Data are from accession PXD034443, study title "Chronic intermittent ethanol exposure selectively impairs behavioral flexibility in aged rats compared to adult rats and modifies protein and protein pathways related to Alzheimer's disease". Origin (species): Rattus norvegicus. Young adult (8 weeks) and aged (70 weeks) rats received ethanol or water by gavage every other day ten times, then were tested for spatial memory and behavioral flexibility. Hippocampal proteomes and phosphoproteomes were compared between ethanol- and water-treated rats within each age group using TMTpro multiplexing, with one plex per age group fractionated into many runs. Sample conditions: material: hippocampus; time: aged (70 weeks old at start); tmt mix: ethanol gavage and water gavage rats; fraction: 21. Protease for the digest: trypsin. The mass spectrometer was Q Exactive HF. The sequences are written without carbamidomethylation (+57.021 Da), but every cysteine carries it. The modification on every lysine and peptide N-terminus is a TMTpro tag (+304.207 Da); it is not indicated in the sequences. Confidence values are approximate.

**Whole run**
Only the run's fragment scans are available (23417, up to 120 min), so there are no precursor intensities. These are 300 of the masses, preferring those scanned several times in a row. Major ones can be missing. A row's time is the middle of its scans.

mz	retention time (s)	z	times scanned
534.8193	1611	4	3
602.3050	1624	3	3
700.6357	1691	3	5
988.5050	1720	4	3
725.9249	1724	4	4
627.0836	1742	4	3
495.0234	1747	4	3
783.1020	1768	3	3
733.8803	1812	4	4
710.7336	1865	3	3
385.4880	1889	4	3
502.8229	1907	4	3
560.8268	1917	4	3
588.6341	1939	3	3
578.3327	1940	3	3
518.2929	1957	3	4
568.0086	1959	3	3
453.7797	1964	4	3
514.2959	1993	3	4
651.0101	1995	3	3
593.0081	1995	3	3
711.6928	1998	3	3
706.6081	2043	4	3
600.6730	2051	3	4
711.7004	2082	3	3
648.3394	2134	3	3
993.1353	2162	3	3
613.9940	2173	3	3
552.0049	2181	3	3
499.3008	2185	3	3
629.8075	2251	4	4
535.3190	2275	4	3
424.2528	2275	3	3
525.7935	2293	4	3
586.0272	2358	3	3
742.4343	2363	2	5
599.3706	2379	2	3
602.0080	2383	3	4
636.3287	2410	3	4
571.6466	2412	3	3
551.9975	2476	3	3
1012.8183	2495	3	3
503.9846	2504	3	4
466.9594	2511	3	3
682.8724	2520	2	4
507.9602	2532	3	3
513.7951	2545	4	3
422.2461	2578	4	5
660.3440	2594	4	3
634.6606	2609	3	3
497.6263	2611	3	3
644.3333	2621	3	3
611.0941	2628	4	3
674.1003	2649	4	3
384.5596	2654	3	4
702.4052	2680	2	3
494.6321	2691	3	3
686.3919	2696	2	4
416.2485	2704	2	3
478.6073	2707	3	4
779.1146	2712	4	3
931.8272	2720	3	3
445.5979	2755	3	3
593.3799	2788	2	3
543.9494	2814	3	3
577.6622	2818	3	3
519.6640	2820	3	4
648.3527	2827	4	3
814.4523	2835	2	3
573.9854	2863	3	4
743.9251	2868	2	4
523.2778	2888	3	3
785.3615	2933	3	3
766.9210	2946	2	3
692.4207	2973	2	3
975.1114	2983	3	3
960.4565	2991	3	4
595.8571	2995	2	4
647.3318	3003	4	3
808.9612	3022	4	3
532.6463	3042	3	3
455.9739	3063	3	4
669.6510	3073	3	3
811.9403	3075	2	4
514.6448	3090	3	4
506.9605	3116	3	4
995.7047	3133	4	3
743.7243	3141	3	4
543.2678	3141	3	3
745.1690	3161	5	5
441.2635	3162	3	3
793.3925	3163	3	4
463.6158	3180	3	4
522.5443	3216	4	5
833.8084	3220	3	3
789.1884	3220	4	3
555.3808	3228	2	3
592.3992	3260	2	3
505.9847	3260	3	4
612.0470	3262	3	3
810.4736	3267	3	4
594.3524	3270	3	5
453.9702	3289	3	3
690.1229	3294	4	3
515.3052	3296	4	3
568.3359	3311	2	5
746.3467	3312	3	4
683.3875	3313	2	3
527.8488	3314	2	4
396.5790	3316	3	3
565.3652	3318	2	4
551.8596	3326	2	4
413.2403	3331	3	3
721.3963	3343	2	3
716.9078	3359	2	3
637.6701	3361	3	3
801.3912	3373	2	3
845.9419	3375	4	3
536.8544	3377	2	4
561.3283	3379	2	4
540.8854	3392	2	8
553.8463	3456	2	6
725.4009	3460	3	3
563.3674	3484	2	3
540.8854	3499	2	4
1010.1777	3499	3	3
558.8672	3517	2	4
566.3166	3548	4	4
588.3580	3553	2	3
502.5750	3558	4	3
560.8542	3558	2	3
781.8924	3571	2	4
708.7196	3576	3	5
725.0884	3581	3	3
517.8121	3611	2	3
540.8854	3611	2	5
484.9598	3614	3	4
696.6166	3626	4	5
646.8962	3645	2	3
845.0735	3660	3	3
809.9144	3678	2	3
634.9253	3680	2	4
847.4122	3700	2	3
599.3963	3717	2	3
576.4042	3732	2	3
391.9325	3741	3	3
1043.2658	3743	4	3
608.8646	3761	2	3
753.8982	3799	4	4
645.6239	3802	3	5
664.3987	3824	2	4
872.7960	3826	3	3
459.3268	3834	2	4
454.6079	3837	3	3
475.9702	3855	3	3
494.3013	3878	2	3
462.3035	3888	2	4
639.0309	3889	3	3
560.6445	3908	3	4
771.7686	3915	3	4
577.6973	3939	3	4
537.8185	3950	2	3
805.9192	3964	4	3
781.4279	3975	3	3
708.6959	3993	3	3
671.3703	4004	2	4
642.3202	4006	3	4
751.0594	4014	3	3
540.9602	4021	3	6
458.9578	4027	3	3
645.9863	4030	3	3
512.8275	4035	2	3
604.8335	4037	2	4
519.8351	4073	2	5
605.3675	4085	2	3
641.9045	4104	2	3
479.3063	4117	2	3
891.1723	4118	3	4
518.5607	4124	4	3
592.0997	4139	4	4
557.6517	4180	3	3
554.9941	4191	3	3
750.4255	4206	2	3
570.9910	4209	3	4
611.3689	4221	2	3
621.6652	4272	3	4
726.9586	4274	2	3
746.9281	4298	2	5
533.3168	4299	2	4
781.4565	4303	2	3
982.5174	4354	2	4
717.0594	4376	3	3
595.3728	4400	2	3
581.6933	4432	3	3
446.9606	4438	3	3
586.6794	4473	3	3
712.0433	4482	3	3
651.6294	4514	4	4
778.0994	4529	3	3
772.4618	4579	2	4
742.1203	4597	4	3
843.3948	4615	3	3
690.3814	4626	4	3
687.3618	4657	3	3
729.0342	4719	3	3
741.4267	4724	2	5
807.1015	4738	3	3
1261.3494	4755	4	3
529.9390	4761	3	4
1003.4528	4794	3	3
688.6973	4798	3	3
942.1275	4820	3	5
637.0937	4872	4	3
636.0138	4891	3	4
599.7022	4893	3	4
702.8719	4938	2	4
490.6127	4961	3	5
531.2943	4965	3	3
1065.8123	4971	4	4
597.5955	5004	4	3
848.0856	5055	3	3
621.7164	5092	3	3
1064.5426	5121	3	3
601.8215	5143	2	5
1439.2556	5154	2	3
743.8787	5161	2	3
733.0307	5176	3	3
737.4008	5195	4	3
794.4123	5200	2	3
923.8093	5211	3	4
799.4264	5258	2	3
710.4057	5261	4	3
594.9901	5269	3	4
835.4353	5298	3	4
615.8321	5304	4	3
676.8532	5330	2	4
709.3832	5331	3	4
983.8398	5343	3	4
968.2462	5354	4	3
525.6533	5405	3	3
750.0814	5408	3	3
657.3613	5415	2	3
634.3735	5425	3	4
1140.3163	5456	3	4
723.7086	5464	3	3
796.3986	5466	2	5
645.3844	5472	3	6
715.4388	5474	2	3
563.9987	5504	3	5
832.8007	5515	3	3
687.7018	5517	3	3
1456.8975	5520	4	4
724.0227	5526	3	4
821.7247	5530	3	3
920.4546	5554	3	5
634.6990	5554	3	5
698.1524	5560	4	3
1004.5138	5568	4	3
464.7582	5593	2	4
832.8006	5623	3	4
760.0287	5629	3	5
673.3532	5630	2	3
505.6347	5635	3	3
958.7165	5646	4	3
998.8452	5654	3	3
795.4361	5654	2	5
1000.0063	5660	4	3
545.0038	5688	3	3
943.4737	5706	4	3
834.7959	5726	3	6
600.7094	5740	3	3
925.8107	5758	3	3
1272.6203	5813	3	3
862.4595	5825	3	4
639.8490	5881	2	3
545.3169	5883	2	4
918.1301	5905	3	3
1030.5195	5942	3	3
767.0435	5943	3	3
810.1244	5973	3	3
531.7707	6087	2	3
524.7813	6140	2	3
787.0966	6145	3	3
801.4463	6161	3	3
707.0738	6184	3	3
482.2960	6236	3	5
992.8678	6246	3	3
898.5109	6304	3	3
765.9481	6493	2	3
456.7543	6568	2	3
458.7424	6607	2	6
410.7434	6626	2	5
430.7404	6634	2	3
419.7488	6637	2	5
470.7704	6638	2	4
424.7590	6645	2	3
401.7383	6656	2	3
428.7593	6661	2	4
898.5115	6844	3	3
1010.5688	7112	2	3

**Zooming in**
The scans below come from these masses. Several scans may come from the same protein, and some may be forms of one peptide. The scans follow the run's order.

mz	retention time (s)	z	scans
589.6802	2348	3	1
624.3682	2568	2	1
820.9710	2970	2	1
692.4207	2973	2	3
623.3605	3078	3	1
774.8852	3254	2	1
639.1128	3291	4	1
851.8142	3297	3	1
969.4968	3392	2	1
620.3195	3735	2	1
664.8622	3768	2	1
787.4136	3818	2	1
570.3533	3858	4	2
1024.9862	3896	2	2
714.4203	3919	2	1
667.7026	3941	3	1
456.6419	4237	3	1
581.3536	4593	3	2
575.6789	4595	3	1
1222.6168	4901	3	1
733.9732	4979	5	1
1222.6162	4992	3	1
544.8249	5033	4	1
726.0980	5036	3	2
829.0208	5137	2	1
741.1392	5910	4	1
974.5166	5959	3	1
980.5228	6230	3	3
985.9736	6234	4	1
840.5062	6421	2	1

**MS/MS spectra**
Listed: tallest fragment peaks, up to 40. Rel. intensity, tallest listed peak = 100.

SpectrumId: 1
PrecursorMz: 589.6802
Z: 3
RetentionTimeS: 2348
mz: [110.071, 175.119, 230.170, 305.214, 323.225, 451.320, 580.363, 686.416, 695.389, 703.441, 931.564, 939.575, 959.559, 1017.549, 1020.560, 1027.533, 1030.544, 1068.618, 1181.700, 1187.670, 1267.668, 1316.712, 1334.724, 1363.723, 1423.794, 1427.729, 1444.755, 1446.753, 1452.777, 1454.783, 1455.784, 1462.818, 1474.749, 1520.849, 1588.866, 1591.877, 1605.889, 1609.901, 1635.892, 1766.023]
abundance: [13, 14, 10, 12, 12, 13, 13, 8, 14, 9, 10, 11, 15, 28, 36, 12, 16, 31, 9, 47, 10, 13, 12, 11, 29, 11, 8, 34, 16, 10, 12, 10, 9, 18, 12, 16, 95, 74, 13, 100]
Sequences that fit:
#1 RLEQQLDEK | 0.99
Fragment assignments: {"cleaved tag": 305.21, "y1": 451.32, "y2": 580.36, "b3-NH3": 686.42, "y3": 695.39, "b3": 703.44, "a5": 931.56, "b5": 959.56, "b7": 1187.67, "b8": 1316.71}

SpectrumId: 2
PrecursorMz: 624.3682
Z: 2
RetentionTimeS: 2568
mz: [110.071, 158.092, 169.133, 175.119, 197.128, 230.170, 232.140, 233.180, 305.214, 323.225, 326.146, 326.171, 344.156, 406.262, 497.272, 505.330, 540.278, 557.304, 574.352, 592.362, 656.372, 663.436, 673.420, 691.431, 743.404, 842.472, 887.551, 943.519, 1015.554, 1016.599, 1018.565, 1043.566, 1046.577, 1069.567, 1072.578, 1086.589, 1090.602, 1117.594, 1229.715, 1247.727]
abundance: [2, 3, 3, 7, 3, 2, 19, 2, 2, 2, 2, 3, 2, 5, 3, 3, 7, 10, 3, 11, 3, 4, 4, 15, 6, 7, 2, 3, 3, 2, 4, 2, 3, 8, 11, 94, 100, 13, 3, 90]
Sequences that fit:
#1 TVSVPVEGR | 0.99
Fragment assignments: {"y1-NH3": 158.09, "y1": 175.12, "y2": 232.14, "cleaved tag": 305.21, "PVE internal": 326.17, "y3-NH3": 344.16, "b1": 406.26, "b2": 505.33, "y5-NH3": 540.28, "y5": 557.30, "b3-H2O": 574.35, "b3": 592.36, "y6": 656.37, "a4": 663.44, "b4-H2O": 673.42, "b4": 691.43, "y7": 743.40, "y8": 842.47, "b6": 887.55, "b7": 1016.60, "prec": 1247.73}

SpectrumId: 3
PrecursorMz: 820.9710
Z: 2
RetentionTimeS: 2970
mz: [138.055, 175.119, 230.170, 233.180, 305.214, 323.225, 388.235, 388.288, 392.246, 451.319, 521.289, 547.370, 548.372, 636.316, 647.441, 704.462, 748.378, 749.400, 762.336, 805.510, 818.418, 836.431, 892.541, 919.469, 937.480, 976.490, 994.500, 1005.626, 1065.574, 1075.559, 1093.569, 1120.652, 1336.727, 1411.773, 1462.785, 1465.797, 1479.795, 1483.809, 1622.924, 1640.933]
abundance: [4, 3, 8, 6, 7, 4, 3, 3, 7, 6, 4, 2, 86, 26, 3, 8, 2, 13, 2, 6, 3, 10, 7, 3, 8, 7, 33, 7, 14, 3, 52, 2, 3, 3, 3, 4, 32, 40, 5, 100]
Sequences that fit:
#1 SEDLSTGVPK | 0.99
Fragment assignments: {"cleaved tag": 305.21, "b1": 392.25, "y1": 451.32, "b2": 521.29, "y2": 548.37, "b3": 636.32, "y3": 647.44, "y4": 704.46, "b4": 749.40, "y5": 805.51, "b5-H2O": 818.42, "b5": 836.43, "y6": 892.54, "b6-H2O": 919.47, "b6": 937.48, "b7-H2O": 976.49, "b7": 994.50, "y7": 1005.63, "a8": 1065.57, "b8-H2O": 1075.56, "b8": 1093.57, "y8": 1120.65, "prec": 1640.93}

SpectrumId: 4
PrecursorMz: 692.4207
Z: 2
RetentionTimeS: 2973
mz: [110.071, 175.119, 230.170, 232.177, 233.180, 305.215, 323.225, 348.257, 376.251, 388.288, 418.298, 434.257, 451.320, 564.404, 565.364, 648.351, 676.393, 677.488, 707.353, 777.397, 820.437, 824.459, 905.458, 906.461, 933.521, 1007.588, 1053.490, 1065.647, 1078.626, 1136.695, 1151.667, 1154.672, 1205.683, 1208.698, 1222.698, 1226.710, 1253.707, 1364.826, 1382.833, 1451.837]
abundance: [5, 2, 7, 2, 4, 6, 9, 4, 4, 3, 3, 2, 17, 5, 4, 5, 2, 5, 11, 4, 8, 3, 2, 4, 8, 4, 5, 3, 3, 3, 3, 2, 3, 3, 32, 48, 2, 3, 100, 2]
Sequences that fit:
#1 ASEDLLK | 0.55
#2 ASEDIIK | 0.40
Fragment assignments (top candidate): {"cleaved tag": 305.22, "a1": 348.26, "b1": 376.25, "y1": 451.32, "y2": 564.40, "y3": 677.49, "b4": 707.35, "b5": 820.44, "b6": 933.52}

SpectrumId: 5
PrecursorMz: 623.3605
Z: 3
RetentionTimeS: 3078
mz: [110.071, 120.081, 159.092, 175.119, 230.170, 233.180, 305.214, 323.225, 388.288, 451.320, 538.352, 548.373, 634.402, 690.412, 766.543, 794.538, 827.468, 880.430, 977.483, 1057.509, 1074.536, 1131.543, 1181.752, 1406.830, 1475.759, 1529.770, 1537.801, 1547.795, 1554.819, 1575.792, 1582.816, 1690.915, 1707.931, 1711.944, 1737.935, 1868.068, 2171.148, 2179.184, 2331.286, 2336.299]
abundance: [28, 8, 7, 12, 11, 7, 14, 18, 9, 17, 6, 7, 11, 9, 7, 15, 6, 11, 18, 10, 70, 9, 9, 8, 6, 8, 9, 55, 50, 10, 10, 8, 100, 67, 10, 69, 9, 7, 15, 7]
Sequences that fit:
#1 GKPPPSFSWTR | 0.99
Fragment assignments: {"immonium F": 120.08, "immonium W": 159.09, "y1": 175.12, "cleaved tag": 305.21, "a2": 766.54, "b2": 794.54, "y7": 880.43, "y8": 977.48, "y9-NH3": 1057.51, "y9": 1074.54, "b8": 1406.83, "prec": 1868.07}

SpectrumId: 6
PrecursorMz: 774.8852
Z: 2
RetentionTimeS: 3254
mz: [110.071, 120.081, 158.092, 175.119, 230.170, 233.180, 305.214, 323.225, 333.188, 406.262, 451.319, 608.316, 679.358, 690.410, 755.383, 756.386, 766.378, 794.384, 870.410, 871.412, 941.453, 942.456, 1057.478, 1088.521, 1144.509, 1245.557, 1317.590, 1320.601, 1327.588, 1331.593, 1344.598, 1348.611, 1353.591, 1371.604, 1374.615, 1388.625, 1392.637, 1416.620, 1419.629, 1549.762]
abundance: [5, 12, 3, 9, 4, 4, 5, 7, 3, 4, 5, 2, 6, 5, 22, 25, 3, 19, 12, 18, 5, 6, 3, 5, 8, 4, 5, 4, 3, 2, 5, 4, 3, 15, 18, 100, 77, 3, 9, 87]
Sequences that fit:
#1 TSADDFFQGTR | 0.99
Fragment assignments: {"immonium F": 120.08, "y1-NH3": 158.09, "y1": 175.12, "cleaved tag": 305.21, "y3": 333.19, "b1": 406.26, "y5": 608.32, "b4": 679.36, "y6": 755.38, "prec-NH3 2+": 766.38, "b5": 794.38, "y7": 870.41, "b6": 941.45, "b6 isotope": 942.46, "b7": 1088.52}

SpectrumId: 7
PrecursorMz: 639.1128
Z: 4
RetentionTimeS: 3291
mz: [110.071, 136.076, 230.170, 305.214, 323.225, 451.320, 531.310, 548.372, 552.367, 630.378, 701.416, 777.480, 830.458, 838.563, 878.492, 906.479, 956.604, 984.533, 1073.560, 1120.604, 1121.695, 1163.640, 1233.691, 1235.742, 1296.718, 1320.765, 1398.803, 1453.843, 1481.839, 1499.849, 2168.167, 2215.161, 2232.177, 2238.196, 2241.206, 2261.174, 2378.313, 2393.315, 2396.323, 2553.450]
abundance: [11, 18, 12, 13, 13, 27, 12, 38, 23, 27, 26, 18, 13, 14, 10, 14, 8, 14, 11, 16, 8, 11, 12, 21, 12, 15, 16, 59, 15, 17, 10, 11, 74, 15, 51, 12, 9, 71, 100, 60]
Sequences that fit:
#1 TKPWNYTYNPQTK | 0.99
Fragment assignments: {"immonium Y": 136.08, "cleaved tag": 305.21, "y1": 451.32, "y2": 552.37, "y4": 777.48, "b2": 838.56, "b4": 1121.70, "b5": 1235.74, "b6": 1398.80, "b7-H2O": 1481.84, "b7": 1499.85}

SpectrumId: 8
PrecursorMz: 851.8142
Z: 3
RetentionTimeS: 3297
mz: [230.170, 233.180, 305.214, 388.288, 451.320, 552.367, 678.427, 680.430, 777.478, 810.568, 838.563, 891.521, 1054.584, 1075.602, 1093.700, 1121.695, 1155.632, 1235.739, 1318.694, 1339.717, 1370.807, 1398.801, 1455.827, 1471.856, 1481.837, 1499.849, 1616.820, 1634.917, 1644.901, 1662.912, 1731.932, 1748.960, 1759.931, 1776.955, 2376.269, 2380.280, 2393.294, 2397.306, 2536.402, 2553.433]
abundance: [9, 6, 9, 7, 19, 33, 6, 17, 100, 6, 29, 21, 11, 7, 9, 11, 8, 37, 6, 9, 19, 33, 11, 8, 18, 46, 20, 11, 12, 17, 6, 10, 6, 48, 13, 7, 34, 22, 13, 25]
The same neutral mass as scan 7, in a different charge state and at about the same time. Shared peaks include scan 7's b2, b4, b5, b6, b7, y1, y2 and y4.
Sequences that fit:
#1 TKPWNYTYNPQTK | 0.99
Fragment assignments: {"cleaved tag": 305.21, "y1": 451.32, "y2": 552.37, "y3": 680.43, "y4": 777.48, "a2": 810.57, "b2": 838.56, "y5": 891.52, "y6": 1054.58, "a4": 1093.70, "b4": 1121.70, "y7": 1155.63, "b5": 1235.74, "y8": 1318.69, "a6": 1370.81, "b6": 1398.80, "a7": 1471.86, "b7-H2O": 1481.84, "b7": 1499.85, "a8": 1634.92, "b8-H2O": 1644.90, "b8": 1662.91, "a9": 1748.96, "b9-NH3": 1759.93, "b9": 1776.96, "prec": 2553.43}

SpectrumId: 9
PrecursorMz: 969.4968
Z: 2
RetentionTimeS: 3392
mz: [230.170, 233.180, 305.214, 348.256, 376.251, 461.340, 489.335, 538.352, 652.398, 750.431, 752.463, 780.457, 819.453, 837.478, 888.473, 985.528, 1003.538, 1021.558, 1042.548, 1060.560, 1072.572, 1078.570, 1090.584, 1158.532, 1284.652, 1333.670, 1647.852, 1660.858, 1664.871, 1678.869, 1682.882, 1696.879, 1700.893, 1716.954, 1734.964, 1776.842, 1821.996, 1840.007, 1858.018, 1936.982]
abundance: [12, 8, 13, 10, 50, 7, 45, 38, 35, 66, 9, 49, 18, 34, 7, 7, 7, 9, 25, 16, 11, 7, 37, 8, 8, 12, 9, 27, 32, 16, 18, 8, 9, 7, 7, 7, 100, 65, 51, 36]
Sequences that fit:
#1 AIYQGPSS[Phospho]PDKS | 0.99
Fragment assignments: {"cleaved tag": 305.21, "a1": 348.26, "b1": 376.25, "a2": 461.34, "b2": 489.34, "y2": 538.35, "b3": 652.40, "y4": 750.43, "a4": 752.46, "b4": 780.46, "b5": 837.48, "b7": 1021.56, "y8-H3PO4": 1060.56, "b8-H3PO4": 1090.58, "y8": 1158.53, "b11-H3PO4": 1734.96}

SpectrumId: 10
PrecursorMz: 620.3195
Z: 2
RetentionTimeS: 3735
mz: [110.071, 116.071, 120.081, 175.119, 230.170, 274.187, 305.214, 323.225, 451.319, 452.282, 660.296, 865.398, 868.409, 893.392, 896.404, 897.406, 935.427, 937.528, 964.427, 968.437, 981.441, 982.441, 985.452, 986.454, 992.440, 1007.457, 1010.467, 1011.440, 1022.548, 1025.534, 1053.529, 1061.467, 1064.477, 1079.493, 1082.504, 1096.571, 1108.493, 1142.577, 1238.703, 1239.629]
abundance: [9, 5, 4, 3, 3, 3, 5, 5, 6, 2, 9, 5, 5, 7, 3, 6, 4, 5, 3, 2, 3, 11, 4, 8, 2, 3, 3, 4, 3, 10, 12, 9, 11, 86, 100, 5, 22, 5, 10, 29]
Sequences that fit: unknown

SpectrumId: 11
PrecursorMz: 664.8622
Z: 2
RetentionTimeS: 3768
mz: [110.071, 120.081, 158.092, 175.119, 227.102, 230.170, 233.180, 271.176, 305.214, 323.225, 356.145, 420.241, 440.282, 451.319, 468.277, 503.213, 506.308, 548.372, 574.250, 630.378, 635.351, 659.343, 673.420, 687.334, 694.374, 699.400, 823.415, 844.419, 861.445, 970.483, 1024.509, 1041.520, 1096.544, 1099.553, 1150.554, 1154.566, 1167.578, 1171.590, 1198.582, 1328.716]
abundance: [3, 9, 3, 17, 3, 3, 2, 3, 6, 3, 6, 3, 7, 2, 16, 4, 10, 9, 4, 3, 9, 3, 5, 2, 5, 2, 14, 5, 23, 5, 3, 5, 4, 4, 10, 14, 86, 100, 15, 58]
Sequences that fit:
#1 YPEEFALR | 0.99
Fragment assignments: {"immonium F": 120.08, "y1-NH3": 158.09, "y1": 175.12, "y2-NH3": 271.18, "cleaved tag": 305.21, "PEE internal": 356.15, "a1": 440.28, "b1": 468.28, "PEEF internal": 503.21, "y4": 506.31, "PEEFA internal": 574.25, "y5": 635.35, "PEEFAL internal": 687.33, "b3": 694.37, "b4": 823.42, "y7-NH3": 844.42, "y7": 861.45, "b5": 970.48, "b6": 1041.52, "prec": 1328.72}

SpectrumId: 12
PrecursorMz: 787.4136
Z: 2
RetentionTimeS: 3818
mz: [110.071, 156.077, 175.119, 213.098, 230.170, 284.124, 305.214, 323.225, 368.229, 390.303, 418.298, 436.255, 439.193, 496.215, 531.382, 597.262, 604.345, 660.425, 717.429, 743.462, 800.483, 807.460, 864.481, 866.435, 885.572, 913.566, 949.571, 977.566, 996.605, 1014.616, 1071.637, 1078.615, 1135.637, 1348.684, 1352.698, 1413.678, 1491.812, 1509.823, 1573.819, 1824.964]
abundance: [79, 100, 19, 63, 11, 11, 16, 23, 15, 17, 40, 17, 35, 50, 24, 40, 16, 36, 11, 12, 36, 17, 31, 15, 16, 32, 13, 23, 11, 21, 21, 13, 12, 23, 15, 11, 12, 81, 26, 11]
Sequences that fit:
#1 ILEM[Oxidation]GITGPEGH | 0.99
Fragment assignments: {"immonium H": 110.07, "y1": 156.08, "y2": 213.10, "GPE internal": 284.12, "cleaved tag": 305.21, "a1": 390.30, "b1": 418.30, "y4": 439.19, "y5": 496.22, "b2": 531.38, "y6": 597.26, "b3": 660.43, "b4-CH4SO": 743.46, "b5-CH4SO": 800.48, "b4": 807.46, "b5": 864.48, "b6-CH4SO": 913.57, "a6": 949.57, "b6": 977.57, "b7-CH4SO": 1014.62, "b8-CH4SO": 1071.64, "b7": 1078.62, "b8": 1135.64, "prec": 1573.82}

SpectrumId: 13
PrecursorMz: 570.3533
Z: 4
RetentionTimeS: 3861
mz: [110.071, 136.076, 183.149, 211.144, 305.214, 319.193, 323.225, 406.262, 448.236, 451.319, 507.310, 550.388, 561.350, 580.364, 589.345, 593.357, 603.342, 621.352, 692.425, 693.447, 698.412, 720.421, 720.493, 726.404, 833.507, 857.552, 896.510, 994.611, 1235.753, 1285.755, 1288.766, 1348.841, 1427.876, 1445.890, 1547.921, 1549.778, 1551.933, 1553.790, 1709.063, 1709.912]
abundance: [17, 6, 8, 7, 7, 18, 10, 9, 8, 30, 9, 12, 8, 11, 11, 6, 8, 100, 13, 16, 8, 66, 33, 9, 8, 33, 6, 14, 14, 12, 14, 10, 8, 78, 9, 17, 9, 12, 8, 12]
Sequences that fit:
#1 TTNVLPLLQHHGLVK | 0.99
Fragment assignments: {"immonium H": 110.07, "LP-CO internal": 183.15, "LP internal": 211.14, "cleaved tag": 305.21, "b1": 406.26, "y1": 451.32, "b2": 507.31, "y2": 550.39, "PLLQH internal": 589.35, "a3": 593.36, "b3-H2O": 603.34, "b3": 621.35, "a4": 692.43, "b4": 720.42, "y4": 720.49, "PLLQHH internal": 726.40, "b5": 833.51, "y5": 857.55, "y6": 994.61, "y8": 1235.75, "y9": 1348.84, "y10": 1445.89}

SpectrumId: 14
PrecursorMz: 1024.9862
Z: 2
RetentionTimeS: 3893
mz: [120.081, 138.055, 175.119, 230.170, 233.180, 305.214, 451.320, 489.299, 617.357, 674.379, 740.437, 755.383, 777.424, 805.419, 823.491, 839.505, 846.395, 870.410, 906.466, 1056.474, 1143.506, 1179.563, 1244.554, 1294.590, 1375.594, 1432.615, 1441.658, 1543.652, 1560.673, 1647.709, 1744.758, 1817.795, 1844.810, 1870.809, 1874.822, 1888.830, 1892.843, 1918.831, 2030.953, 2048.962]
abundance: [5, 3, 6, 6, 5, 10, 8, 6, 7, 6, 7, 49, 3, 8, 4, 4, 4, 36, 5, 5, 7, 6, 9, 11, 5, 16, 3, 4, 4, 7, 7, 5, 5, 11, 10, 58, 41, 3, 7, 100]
Against scan 6, this peptide measures about 500.20 Da heavier. The peaks in common include scan 6's y1, y6 and y7. Moved by the same mass: that scan's b1 to 906.47 (b6 here), b4 to 1179.56 (b9 here), b5 to 1294.59 (b10 here), b6 to 1441.66 (b11 here).
Sequences that fit:
#1 PSQGMTSADDFFQGTR | 0.99
Fragment assignments: {"immonium F": 120.08, "y1": 175.12, "cleaved tag": 305.21, "b2": 489.30, "b3": 617.36, "b4": 674.38, "y6": 755.38, "a5": 777.42, "b5": 805.42, "y7": 870.41, "b6": 906.47, "y9": 1056.47, "y10": 1143.51, "b9": 1179.56, "y11": 1244.55, "b10": 1294.59, "y12": 1375.59, "y13": 1432.62, "b11": 1441.66, "y14-NH3": 1543.65, "y14": 1560.67, "y15": 1647.71, "prec": 2048.96}

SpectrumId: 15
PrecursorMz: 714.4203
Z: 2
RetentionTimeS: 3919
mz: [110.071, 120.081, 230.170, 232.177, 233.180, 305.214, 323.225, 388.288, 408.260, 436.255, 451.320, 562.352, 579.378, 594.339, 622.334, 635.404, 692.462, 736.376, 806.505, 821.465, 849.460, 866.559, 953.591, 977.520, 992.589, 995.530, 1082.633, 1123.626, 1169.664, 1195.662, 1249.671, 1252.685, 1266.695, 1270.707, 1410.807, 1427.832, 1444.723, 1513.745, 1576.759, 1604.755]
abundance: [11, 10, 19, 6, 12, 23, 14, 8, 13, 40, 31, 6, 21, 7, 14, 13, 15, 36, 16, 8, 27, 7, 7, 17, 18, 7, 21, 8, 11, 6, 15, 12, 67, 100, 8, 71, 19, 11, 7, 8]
Sequences that fit:
#1 TESNIQK | 0.65
Fragment assignments: {"cleaved tag": 305.21, "y1": 451.32, "y2-NH3": 562.35, "y2": 579.38, "a3": 594.34, "b3": 622.33, "y3": 692.46, "b4": 736.38, "y4": 806.51, "a5": 821.47, "b5": 849.46, "b6": 977.52, "prec": 1427.83}

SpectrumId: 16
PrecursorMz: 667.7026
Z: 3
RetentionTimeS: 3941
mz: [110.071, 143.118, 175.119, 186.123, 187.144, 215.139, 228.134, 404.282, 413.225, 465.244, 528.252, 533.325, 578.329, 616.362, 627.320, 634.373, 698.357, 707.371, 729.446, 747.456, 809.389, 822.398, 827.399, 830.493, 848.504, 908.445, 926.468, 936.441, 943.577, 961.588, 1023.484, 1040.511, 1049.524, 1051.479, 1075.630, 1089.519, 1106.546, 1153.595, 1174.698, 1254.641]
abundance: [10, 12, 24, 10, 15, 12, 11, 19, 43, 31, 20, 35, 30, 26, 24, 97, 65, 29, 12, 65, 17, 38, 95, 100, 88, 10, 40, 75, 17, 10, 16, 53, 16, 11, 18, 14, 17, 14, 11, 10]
Sequences that fit:
#1 VETITLNVEAVDTHR | 0.99
Fragment assignments: {"immonium H": 110.07, "y1": 175.12, "TI-CO internal": 187.14, "TI internal": 215.14, "LN internal": 228.13, "b1": 404.28, "y3": 413.23, "y4": 528.25, "b2": 533.33, "b3-H2O": 616.36, "y5": 627.32, "b3": 634.37, "y6": 698.36, "b4-H2O": 729.45, "b4": 747.46, "y7-H2O": 809.39, "y7": 827.40, "b5-H2O": 830.49, "b5": 848.50, "y8": 926.47, "b6-H2O": 943.58, "b6": 961.59, "y9-NH3": 1023.48, "y9": 1040.51, "b7": 1075.63, "y10": 1153.60, "b8": 1174.70, "y11": 1254.64}

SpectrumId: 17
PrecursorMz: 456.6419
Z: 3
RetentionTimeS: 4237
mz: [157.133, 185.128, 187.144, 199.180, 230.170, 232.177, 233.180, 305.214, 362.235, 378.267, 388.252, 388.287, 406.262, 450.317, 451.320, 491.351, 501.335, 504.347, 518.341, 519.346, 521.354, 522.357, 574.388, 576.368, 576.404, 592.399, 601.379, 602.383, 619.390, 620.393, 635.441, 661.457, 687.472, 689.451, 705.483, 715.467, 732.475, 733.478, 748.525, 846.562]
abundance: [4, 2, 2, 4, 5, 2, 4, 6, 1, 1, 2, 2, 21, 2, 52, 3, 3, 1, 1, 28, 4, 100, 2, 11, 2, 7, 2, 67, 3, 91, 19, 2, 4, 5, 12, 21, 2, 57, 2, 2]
Sequences that fit:
#1 TLTLIAK | 0.99
Fragment assignments: {"IA-CO internal": 157.13, "IA internal": 185.13, "cleaved tag": 305.21, "a1": 378.27, "b1": 406.26, "y1": 451.32, "a2": 491.35, "b2-H2O": 501.34, "y2-H2O": 504.35, "b2": 519.35, "y2": 522.36, "a3": 592.40, "b3-H2O": 602.38, "b3": 620.39, "y3": 635.44, "a4": 705.48, "b4-H2O": 715.47, "b4": 733.48, "y4": 748.53, "b5": 846.56}

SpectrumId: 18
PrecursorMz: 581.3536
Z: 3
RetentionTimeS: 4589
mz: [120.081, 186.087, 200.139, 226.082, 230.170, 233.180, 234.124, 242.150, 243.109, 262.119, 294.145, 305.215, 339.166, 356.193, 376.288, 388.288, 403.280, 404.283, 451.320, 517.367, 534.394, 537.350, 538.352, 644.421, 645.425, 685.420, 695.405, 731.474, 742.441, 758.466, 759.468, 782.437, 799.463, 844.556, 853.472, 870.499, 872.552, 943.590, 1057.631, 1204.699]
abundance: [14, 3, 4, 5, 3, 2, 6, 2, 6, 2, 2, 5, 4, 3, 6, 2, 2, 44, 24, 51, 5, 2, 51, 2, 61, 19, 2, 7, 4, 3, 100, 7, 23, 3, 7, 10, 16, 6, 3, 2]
Sequences that fit:
#1 VIQNLANFSK | 0.99
Fragment assignments: {"immonium F": 120.08, "AN internal": 186.09, "NF-CO internal": 234.12, "IQ internal": 242.15, "QN internal": 243.11, "NF internal": 262.12, "cleaved tag": 305.22, "IQN internal": 356.19, "a1": 376.29, "b1": 404.28, "y1": 451.32, "b2": 517.37, "y2": 538.35, "b3": 645.43, "y3": 685.42, "a4": 731.47, "b4-NH3": 742.44, "b4": 759.47, "y4-NH3": 782.44, "y4": 799.46, "a5": 844.56, "y5-NH3": 853.47, "y5": 870.50, "b5": 872.55, "b6": 943.59, "b7": 1057.63, "b8": 1204.70}

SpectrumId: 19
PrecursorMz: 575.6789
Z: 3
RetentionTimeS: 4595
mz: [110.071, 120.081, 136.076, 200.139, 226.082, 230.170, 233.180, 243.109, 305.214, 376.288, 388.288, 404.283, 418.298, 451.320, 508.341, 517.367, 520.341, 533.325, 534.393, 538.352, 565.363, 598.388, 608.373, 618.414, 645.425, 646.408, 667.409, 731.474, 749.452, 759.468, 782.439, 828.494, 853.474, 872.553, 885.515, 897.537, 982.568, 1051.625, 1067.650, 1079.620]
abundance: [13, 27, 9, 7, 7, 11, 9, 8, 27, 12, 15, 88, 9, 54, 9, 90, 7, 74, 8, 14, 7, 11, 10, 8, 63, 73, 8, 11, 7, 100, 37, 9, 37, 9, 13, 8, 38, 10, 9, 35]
Relative to scan 18, this peptide measures about 17.02 Da lighter. The peaks in common include scan 18's b1, b2, b3, b4, b5, y1 and y2. Moved by the same mass: scan 18's y4 to 782.44, y5 to 853.47.
Sequences that fit:
#1 VIQNLAN[Ammonia-loss]FSK | 0.75
Fragment assignments: {"immonium F": 120.08, "QN internal": 243.11, "cleaved tag": 305.21, "a1": 376.29, "b1": 404.28, "y1": 451.32, "b2": 517.37, "y2-H2O": 520.34, "y2": 538.35, "b3": 645.43, "y3-H2O": 667.41, "a4": 731.47, "b4": 759.47, "y4": 782.44, "y5": 853.47, "b5": 872.55}

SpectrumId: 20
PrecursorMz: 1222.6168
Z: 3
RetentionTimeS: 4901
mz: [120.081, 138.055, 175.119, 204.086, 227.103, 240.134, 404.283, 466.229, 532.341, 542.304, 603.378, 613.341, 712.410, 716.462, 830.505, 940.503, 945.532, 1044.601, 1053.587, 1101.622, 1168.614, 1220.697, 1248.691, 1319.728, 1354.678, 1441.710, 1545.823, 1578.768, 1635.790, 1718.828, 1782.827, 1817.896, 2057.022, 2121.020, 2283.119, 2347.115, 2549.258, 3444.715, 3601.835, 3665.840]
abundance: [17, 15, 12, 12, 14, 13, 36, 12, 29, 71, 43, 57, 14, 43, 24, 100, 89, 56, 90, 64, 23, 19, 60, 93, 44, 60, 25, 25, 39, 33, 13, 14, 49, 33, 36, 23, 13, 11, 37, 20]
Sequences that fit:
#1 VQALNDVGFAPEPAAVM[Oxidation]GHSGEDLPMVAPGNVR | 0.99
Fragment assignments: {"immonium F": 120.08, "y1": 175.12, "PE internal": 227.10, "PAA internal": 240.13, "b1": 404.28, "PEPAA internal": 466.23, "b2": 532.34, "y5": 542.30, "b3": 603.38, "y6": 613.34, "y7": 712.41, "b4": 716.46, "b5": 830.51, "y9": 940.50, "b6": 945.53, "b7": 1044.60, "y10": 1053.59, "b8": 1101.62, "y11": 1168.61, "a9": 1220.70, "b9": 1248.69, "b10": 1319.73, "y13": 1354.68, "y14": 1441.71, "b12": 1545.82, "y15": 1578.77, "y16": 1635.79, "y17-CH4SO": 1718.83, "y17": 1782.83, "y18-CH4SO": 1817.90, "y21-CH4SO": 2057.02, "y21": 2121.02, "y23-CH4SO": 2283.12, "y23": 2347.12, "b23-CH4SO": 2549.26, "prec": 3665.84}

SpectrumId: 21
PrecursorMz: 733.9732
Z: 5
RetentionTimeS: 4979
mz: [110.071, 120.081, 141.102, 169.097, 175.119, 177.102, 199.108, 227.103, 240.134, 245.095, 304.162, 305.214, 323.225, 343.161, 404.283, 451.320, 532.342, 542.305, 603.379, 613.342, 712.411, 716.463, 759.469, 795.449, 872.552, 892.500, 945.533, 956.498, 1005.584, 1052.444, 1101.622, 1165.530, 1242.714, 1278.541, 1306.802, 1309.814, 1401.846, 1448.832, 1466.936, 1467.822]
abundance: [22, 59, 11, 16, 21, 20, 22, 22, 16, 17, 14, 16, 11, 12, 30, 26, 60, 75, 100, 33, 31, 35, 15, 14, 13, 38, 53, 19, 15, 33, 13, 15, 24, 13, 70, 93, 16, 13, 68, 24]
Same neutral mass as scan 20, at another charge. A modification may sit on another residue here, which would move the fragments between the two sites. Shared peaks include that scan's b3, b4, b6, b8, y1, y5, y6 and y7.
Sequences that fit:
#1 VQALNDVGFAPEPAAVMGHSGEDLPM[Oxidation]VAPGNVR | 0.85
Fragment assignments: {"immonium H": 110.07, "immonium F": 120.08, "AP-CO internal": 141.10, "AP internal": 169.10, "y1": 175.12, "PE-CO internal": 199.11, "PE internal": 227.10, "PAA internal": 240.13, "PM[Oxidation] internal": 245.10, "cleaved tag": 305.21, "LND internal": 343.16, "b1": 404.28, "b2": 532.34, "y5": 542.31, "b3": 603.38, "y6": 613.34, "y7": 712.41, "b4": 716.46, "y8-CH4SO": 795.45, "y9-CH4SO": 892.50, "b6": 945.53, "y9": 956.50, "y10-CH4SO": 1005.58, "b8": 1101.62}

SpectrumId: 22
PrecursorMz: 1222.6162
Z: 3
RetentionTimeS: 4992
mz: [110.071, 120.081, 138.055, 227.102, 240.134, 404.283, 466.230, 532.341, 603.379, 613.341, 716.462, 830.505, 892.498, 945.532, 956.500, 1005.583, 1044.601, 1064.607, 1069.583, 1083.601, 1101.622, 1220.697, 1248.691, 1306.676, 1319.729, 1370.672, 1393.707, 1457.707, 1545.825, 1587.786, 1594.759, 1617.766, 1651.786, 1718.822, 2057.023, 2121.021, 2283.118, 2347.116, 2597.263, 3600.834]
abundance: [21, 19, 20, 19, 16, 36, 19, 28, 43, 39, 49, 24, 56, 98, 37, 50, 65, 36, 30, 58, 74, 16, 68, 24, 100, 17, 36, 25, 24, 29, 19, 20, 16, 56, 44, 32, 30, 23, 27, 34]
Same precursor as scan 20, but 2 min later. A modification may sit on another residue here, which would move the fragments between the two sites. Shared peaks include scan 20's b7, b8, b9, b10, b12, y6, y21 and y23.
Sequences that fit:
#1 VQALNDVGFAPEPAAVMGHSGEDLPM[Oxidation]VAPGNVR | 0.99
Fragment assignments: {"immonium H": 110.07, "immonium F": 120.08, "PE internal": 227.10, "PAA internal": 240.13, "b1": 404.28, "PEPAA internal": 466.23, "b2": 532.34, "b3": 603.38, "y6": 613.34, "b4": 716.46, "b5": 830.51, "y9-CH4SO": 892.50, "b6": 945.53, "y9": 956.50, "y10-CH4SO": 1005.58, "b7": 1044.60, "y10": 1069.58, "b8": 1101.62, "a9": 1220.70, "b9": 1248.69, "y13-CH4SO": 1306.68, "b10": 1319.73, "y13": 1370.67, "y14-CH4SO": 1393.71, "y14": 1457.71, "b12": 1545.83, "y16-CH4SO": 1587.79, "y15": 1594.76, "y16": 1651.79, "y17-CH4SO": 1718.82, "y21-CH4SO": 2057.02, "y21": 2121.02, "y23-CH4SO": 2283.12, "y23": 2347.12, "b23": 2597.26}

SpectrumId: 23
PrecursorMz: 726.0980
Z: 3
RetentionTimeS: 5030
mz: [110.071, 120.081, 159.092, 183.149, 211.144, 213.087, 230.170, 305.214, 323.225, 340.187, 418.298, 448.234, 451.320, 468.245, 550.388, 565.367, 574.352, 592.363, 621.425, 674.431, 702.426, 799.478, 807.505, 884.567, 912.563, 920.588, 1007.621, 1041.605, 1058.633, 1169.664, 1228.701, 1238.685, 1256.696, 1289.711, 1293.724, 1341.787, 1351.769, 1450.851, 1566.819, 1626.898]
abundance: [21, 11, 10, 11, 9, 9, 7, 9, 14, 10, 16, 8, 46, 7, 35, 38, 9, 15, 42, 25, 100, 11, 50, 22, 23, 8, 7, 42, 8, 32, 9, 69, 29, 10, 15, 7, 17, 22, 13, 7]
Sequences that fit:
#1 LFHPLEQSIWAVK | 0.99
Fragment assignments: {"immonium H": 110.07, "immonium F": 120.08, "immonium W": 159.09, "PL-CO internal": 183.15, "PL internal": 211.14, "cleaved tag": 305.21, "PLE internal": 340.19, "b1": 418.30, "y1": 451.32, "PLEQ internal": 468.25, "y2": 550.39, "b2": 565.37, "y3": 621.43, "a3": 674.43, "b3": 702.43, "b4": 799.48, "y4": 807.51, "a5": 884.57, "b5": 912.56, "y5": 920.59, "y6": 1007.62, "b6": 1041.61, "b7": 1169.66, "a8": 1228.70, "b8-H2O": 1238.69, "b8": 1256.70, "b9-H2O": 1351.77, "b11": 1626.90}

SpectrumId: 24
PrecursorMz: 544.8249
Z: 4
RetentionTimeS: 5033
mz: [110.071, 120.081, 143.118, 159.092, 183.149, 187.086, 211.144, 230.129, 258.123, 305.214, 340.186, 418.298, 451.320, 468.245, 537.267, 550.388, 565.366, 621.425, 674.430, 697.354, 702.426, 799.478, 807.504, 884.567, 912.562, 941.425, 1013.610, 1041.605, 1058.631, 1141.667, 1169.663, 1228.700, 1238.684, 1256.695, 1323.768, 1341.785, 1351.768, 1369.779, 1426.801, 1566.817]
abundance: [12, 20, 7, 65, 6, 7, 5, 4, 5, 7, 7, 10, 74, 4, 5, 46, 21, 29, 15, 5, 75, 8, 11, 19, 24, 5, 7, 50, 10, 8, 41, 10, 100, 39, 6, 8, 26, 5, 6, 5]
Same neutral mass as scan 23, at another charge and at about the same time. The peaks in common include scan 23's b5, b6, b7, b8, y1, y2, y3 and y4.
Sequences that fit:
#1 LFHPLEQSIWAVK | 0.99
Fragment assignments: {"immonium H": 110.07, "immonium F": 120.08, "immonium W": 159.09, "PL-CO internal": 183.15, "PL internal": 211.14, "WA-CO internal": 230.13, "WA internal": 258.12, "cleaved tag": 305.21, "PLE internal": 340.19, "b1": 418.30, "y1": 451.32, "PLEQ internal": 468.25, "y2": 550.39, "b2": 565.37, "y3": 621.43, "a3": 674.43, "b3": 702.43, "b4": 799.48, "y4": 807.50, "a5": 884.57, "b5": 912.56, "a6": 1013.61, "b6": 1041.61, "a7": 1141.67, "b7": 1169.66, "a8": 1228.70, "b8-H2O": 1238.68, "b8": 1256.70, "a9": 1341.79, "b9-H2O": 1351.77, "b9": 1369.78}

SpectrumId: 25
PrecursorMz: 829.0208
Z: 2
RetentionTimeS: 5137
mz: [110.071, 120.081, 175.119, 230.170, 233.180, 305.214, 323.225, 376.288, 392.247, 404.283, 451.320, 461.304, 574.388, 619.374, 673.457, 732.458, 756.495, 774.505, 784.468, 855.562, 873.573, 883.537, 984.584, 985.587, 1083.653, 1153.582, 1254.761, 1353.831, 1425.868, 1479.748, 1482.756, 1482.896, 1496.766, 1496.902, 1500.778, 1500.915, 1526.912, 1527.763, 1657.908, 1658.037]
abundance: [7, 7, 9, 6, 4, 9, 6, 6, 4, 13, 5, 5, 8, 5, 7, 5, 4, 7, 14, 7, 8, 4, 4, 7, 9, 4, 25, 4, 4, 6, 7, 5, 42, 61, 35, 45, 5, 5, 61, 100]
Sequences that fit:
#1 VGLVTVPVATLAGR | 0.99
Fragment assignments: {"y1": 175.12, "cleaved tag": 305.21, "a1": 376.29, "b1": 404.28, "b2": 461.30, "b3": 574.39, "b4": 673.46, "b5-H2O": 756.50, "b5": 774.51, "y8": 784.47, "b6-H2O": 855.56, "b6": 873.57, "y9": 883.54, "y10": 984.58, "y11": 1083.65}

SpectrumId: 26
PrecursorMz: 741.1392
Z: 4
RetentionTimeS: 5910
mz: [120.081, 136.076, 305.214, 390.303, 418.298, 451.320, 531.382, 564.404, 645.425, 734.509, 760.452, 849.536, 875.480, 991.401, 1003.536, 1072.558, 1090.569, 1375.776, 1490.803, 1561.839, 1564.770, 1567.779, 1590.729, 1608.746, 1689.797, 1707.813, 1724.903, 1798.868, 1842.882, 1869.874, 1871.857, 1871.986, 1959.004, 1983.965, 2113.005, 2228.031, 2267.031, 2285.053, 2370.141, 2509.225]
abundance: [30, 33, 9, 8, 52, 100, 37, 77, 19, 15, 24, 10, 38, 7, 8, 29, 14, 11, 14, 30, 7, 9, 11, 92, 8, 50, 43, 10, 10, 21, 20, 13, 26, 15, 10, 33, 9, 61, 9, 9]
Sequences that fit: not identified

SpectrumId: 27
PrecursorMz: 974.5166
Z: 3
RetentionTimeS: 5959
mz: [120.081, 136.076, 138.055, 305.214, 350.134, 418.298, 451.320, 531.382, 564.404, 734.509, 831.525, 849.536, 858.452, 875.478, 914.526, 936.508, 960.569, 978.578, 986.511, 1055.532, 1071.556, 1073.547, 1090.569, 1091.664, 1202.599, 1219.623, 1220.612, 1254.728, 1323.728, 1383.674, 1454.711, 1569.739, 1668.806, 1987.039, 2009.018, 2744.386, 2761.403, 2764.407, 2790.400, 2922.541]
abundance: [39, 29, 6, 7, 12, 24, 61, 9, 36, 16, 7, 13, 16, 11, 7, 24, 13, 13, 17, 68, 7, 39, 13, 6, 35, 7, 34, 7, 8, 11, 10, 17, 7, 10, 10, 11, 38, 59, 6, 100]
Sequences that fit: unidentified

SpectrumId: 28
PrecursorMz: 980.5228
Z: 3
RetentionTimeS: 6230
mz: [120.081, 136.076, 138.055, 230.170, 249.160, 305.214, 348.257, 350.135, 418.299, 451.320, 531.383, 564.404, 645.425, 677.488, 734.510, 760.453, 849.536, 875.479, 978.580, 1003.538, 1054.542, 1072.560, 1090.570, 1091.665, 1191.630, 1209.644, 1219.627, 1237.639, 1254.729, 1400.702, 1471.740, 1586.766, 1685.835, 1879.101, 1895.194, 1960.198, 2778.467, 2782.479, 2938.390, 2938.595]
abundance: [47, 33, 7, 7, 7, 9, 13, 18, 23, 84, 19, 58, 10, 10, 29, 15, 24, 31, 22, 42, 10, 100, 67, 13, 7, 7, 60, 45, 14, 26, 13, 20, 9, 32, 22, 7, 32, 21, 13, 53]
Sequences that fit:
#1 IINDDQSFYADVYLEDGLIK | 0.99
Fragment assignments: {"immonium F": 120.08, "immonium Y": 136.08, "cleaved tag": 305.21, "YAD internal": 350.14, "b1": 418.30, "y1": 451.32, "b2": 531.38, "y2": 564.40, "b3": 645.43, "y3": 677.49, "y4": 734.51, "b4": 760.45, "y5": 849.54, "b5": 875.48, "y6": 978.58, "b6": 1003.54, "b7-H2O": 1072.56, "b7": 1090.57, "y7": 1091.67, "a8": 1209.64, "b8-H2O": 1219.63, "b8": 1237.64, "y8": 1254.73, "b9": 1400.70, "b10": 1471.74, "b11": 1586.77, "b12": 1685.84}

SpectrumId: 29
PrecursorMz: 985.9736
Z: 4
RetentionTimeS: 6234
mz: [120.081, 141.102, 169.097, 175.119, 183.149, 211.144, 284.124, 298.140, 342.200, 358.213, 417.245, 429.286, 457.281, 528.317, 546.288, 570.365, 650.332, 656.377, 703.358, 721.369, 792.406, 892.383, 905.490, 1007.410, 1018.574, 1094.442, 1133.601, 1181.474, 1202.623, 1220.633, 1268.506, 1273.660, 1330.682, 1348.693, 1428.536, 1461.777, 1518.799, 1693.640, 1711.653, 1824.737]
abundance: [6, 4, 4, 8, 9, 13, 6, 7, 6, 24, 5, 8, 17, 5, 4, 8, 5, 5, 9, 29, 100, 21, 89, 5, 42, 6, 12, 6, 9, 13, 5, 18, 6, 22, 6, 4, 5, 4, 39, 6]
Sequences that fit:
#1 DETAALLDSAGLGAAPLFVLPADCSSSDGCEELER | 0.99
Fragment assignments: {"immonium F": 120.08, "AP-CO internal": 141.10, "AP internal": 169.10, "y1": 175.12, "PL-CO internal": 183.15, "PL internal": 211.14, "PAD internal": 284.12, "LLD internal": 342.20, "PLF internal": 358.21, "y3": 417.25, "PLFV internal": 457.28, "y4": 546.29, "PLFVL internal": 570.37, "b3": 650.33, "b4-H2O": 703.36, "b4": 721.37, "b5": 792.41, "y7": 892.38, "b6": 905.49, "y8": 1007.41, "b7": 1018.57, "y9": 1094.44, "b8": 1133.60, "y10": 1181.47, "b9-H2O": 1202.62, "b9": 1220.63, "y11": 1268.51, "b10-H2O": 1273.66, "b11-H2O": 1330.68, "b11": 1348.69, "y12": 1428.54, "b12": 1461.78, "b13": 1518.80, "y15-H2O": 1693.64, "y15": 1711.65, "y16": 1824.74}

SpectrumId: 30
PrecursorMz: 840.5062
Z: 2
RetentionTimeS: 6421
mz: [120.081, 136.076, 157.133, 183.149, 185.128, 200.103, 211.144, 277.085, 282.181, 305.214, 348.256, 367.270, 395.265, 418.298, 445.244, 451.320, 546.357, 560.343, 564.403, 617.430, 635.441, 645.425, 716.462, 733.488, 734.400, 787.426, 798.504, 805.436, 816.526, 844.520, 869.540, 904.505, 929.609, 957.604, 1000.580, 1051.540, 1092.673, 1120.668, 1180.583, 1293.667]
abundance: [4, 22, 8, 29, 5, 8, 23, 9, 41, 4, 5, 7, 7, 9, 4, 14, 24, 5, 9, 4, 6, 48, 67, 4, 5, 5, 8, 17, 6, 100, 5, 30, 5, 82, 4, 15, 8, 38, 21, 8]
Sequences that fit:
#1 LQVAQLYPIAIF | 0.99
Fragment assignments: {"immonium F": 120.08, "immonium Y": 136.08, "IA-CO internal": 157.13, "PI-CO internal": 183.15, "IA internal": 185.13, "AQ internal": 200.10, "PI internal": 211.14, "PIA internal": 282.18, "cleaved tag": 305.21, "PIAI internal": 395.27, "b1": 418.30, "YPIA internal": 445.24, "b2": 546.36, "y5": 560.34, "a3": 617.43, "b3": 645.43, "b4": 716.46, "a5": 816.53, "b5": 844.52, "a6": 929.61, "b6": 957.60, "a7": 1092.67, "b7": 1120.67}

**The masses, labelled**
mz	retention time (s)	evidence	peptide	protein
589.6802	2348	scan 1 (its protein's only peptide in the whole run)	RLEQQLDEK	Jakmip3 (rests on one peptide)
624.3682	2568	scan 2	TVSVPVEGR	Syngap1
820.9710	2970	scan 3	SEDLSTGVPK	Syngap1
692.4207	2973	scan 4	ASEDLLK (I or L uncertain)	Nme1
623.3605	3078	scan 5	GKPPPSFSWTR	Nrcam
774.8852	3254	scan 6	TSADDFFQGTR	Crmp1
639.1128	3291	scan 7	TKPWNYTYNPQTK	Gyg1
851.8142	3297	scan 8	TKPWNYTYNPQTK	Gyg1
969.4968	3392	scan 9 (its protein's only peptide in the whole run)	AIYQGPSS[Phospho]PDKS	Comt (rests on one peptide)
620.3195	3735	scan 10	unknown	-
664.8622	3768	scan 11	YPEEFALR	Pfkfb2 (or a close relative)
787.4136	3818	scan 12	ILEM[Oxidation]GITGPEGH	Crmp1
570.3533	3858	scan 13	TTNVLPLLQHHGLVK	Gyg1
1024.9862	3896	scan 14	PSQGMTSADDFFQGTR	Crmp1
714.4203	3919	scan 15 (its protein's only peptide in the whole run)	TESNIQK (uncertain)	Uncharacterized protein (A0A8I5ZUB0), if the peptide is right (rests on one peptide)
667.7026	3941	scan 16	VETITLNVEAVDTHR	Pfkfb2
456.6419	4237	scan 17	TLTLIAK	Syngap1 (or a close relative)
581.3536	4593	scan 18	VIQNLANFSK	Syngap1
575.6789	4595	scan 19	VIQNLAN[Ammonia-loss]FSK (uncertain)	Syngap1, if the peptide is right
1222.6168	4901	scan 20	VQALNDVGFAPEPAAVM[Oxidation]GHSGEDLPMVAPGNVR	Nrcam
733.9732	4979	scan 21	VQALNDVGFAPEPAAVMGHSGEDLPM[Oxidation]VAPGNVR	Nrcam
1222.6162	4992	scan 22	VQALNDVGFAPEPAAVMGHSGEDLPM[Oxidation]VAPGNVR	Nrcam
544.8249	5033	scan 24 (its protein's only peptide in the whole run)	LFHPLEQSIWAVK	Osbpl8 (rests on one peptide)
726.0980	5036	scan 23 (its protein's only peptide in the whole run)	LFHPLEQSIWAVK	Osbpl8 (rests on one peptide)
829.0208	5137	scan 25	VGLVTVPVATLAGR	Syngap1
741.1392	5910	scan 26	unknown	-
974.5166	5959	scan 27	unknown	-
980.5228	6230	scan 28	IINDDQSFYADVYLEDGLIK	Crmp1
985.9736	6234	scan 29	DETAALLDSAGLGAAPLFVLPADCSSSDGCEELER	Irgq
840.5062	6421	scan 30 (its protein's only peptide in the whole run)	LQVAQLYPIAIF	Dlg2 (rests on one peptide)

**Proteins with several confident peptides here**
- Scans 2, 3, 17, 18 and 25: 5 peptides of Ras/Rap GTPase-activating protein SynGAP (Syngap1, Q9QUH6). These scans cover residues 85-93, 343-356, 622-638 and 985-994 of its 1308 residues. 1 of the peptides could also come from a close relative. Scan 19 may belong here too.
- Scans 5, 20, 21 and 22: 2 peptides of Neuronal cell adhesion molecule (Nrcam, P97686). These scans cover residues 72-82 and 821-853 of its 1214 residues.
- Scans 6, 12, 14 and 28: 4 peptides of Dihydropyrimidinase-related protein 1 (Crmp1, Q62950). These scans cover residues 24-43, 79-94 and 212-223 of its 572 residues.
- Scans 7, 8 and 13: 2 peptides of Glycogenin-1 (Gyg1, O08730). These scans cover residues 217-229 and 254-268 of its 333 residues.
- Scans 11 and 16: 2 peptides of 6-phosphofructo-2-kinase/fructose-2,6-bisphosphatase 2 (Pfkfb2, Q9JJH5). These scans cover residues 347-354 and 435-449 of its 557 residues. 1 of the peptides could also come from a close relative.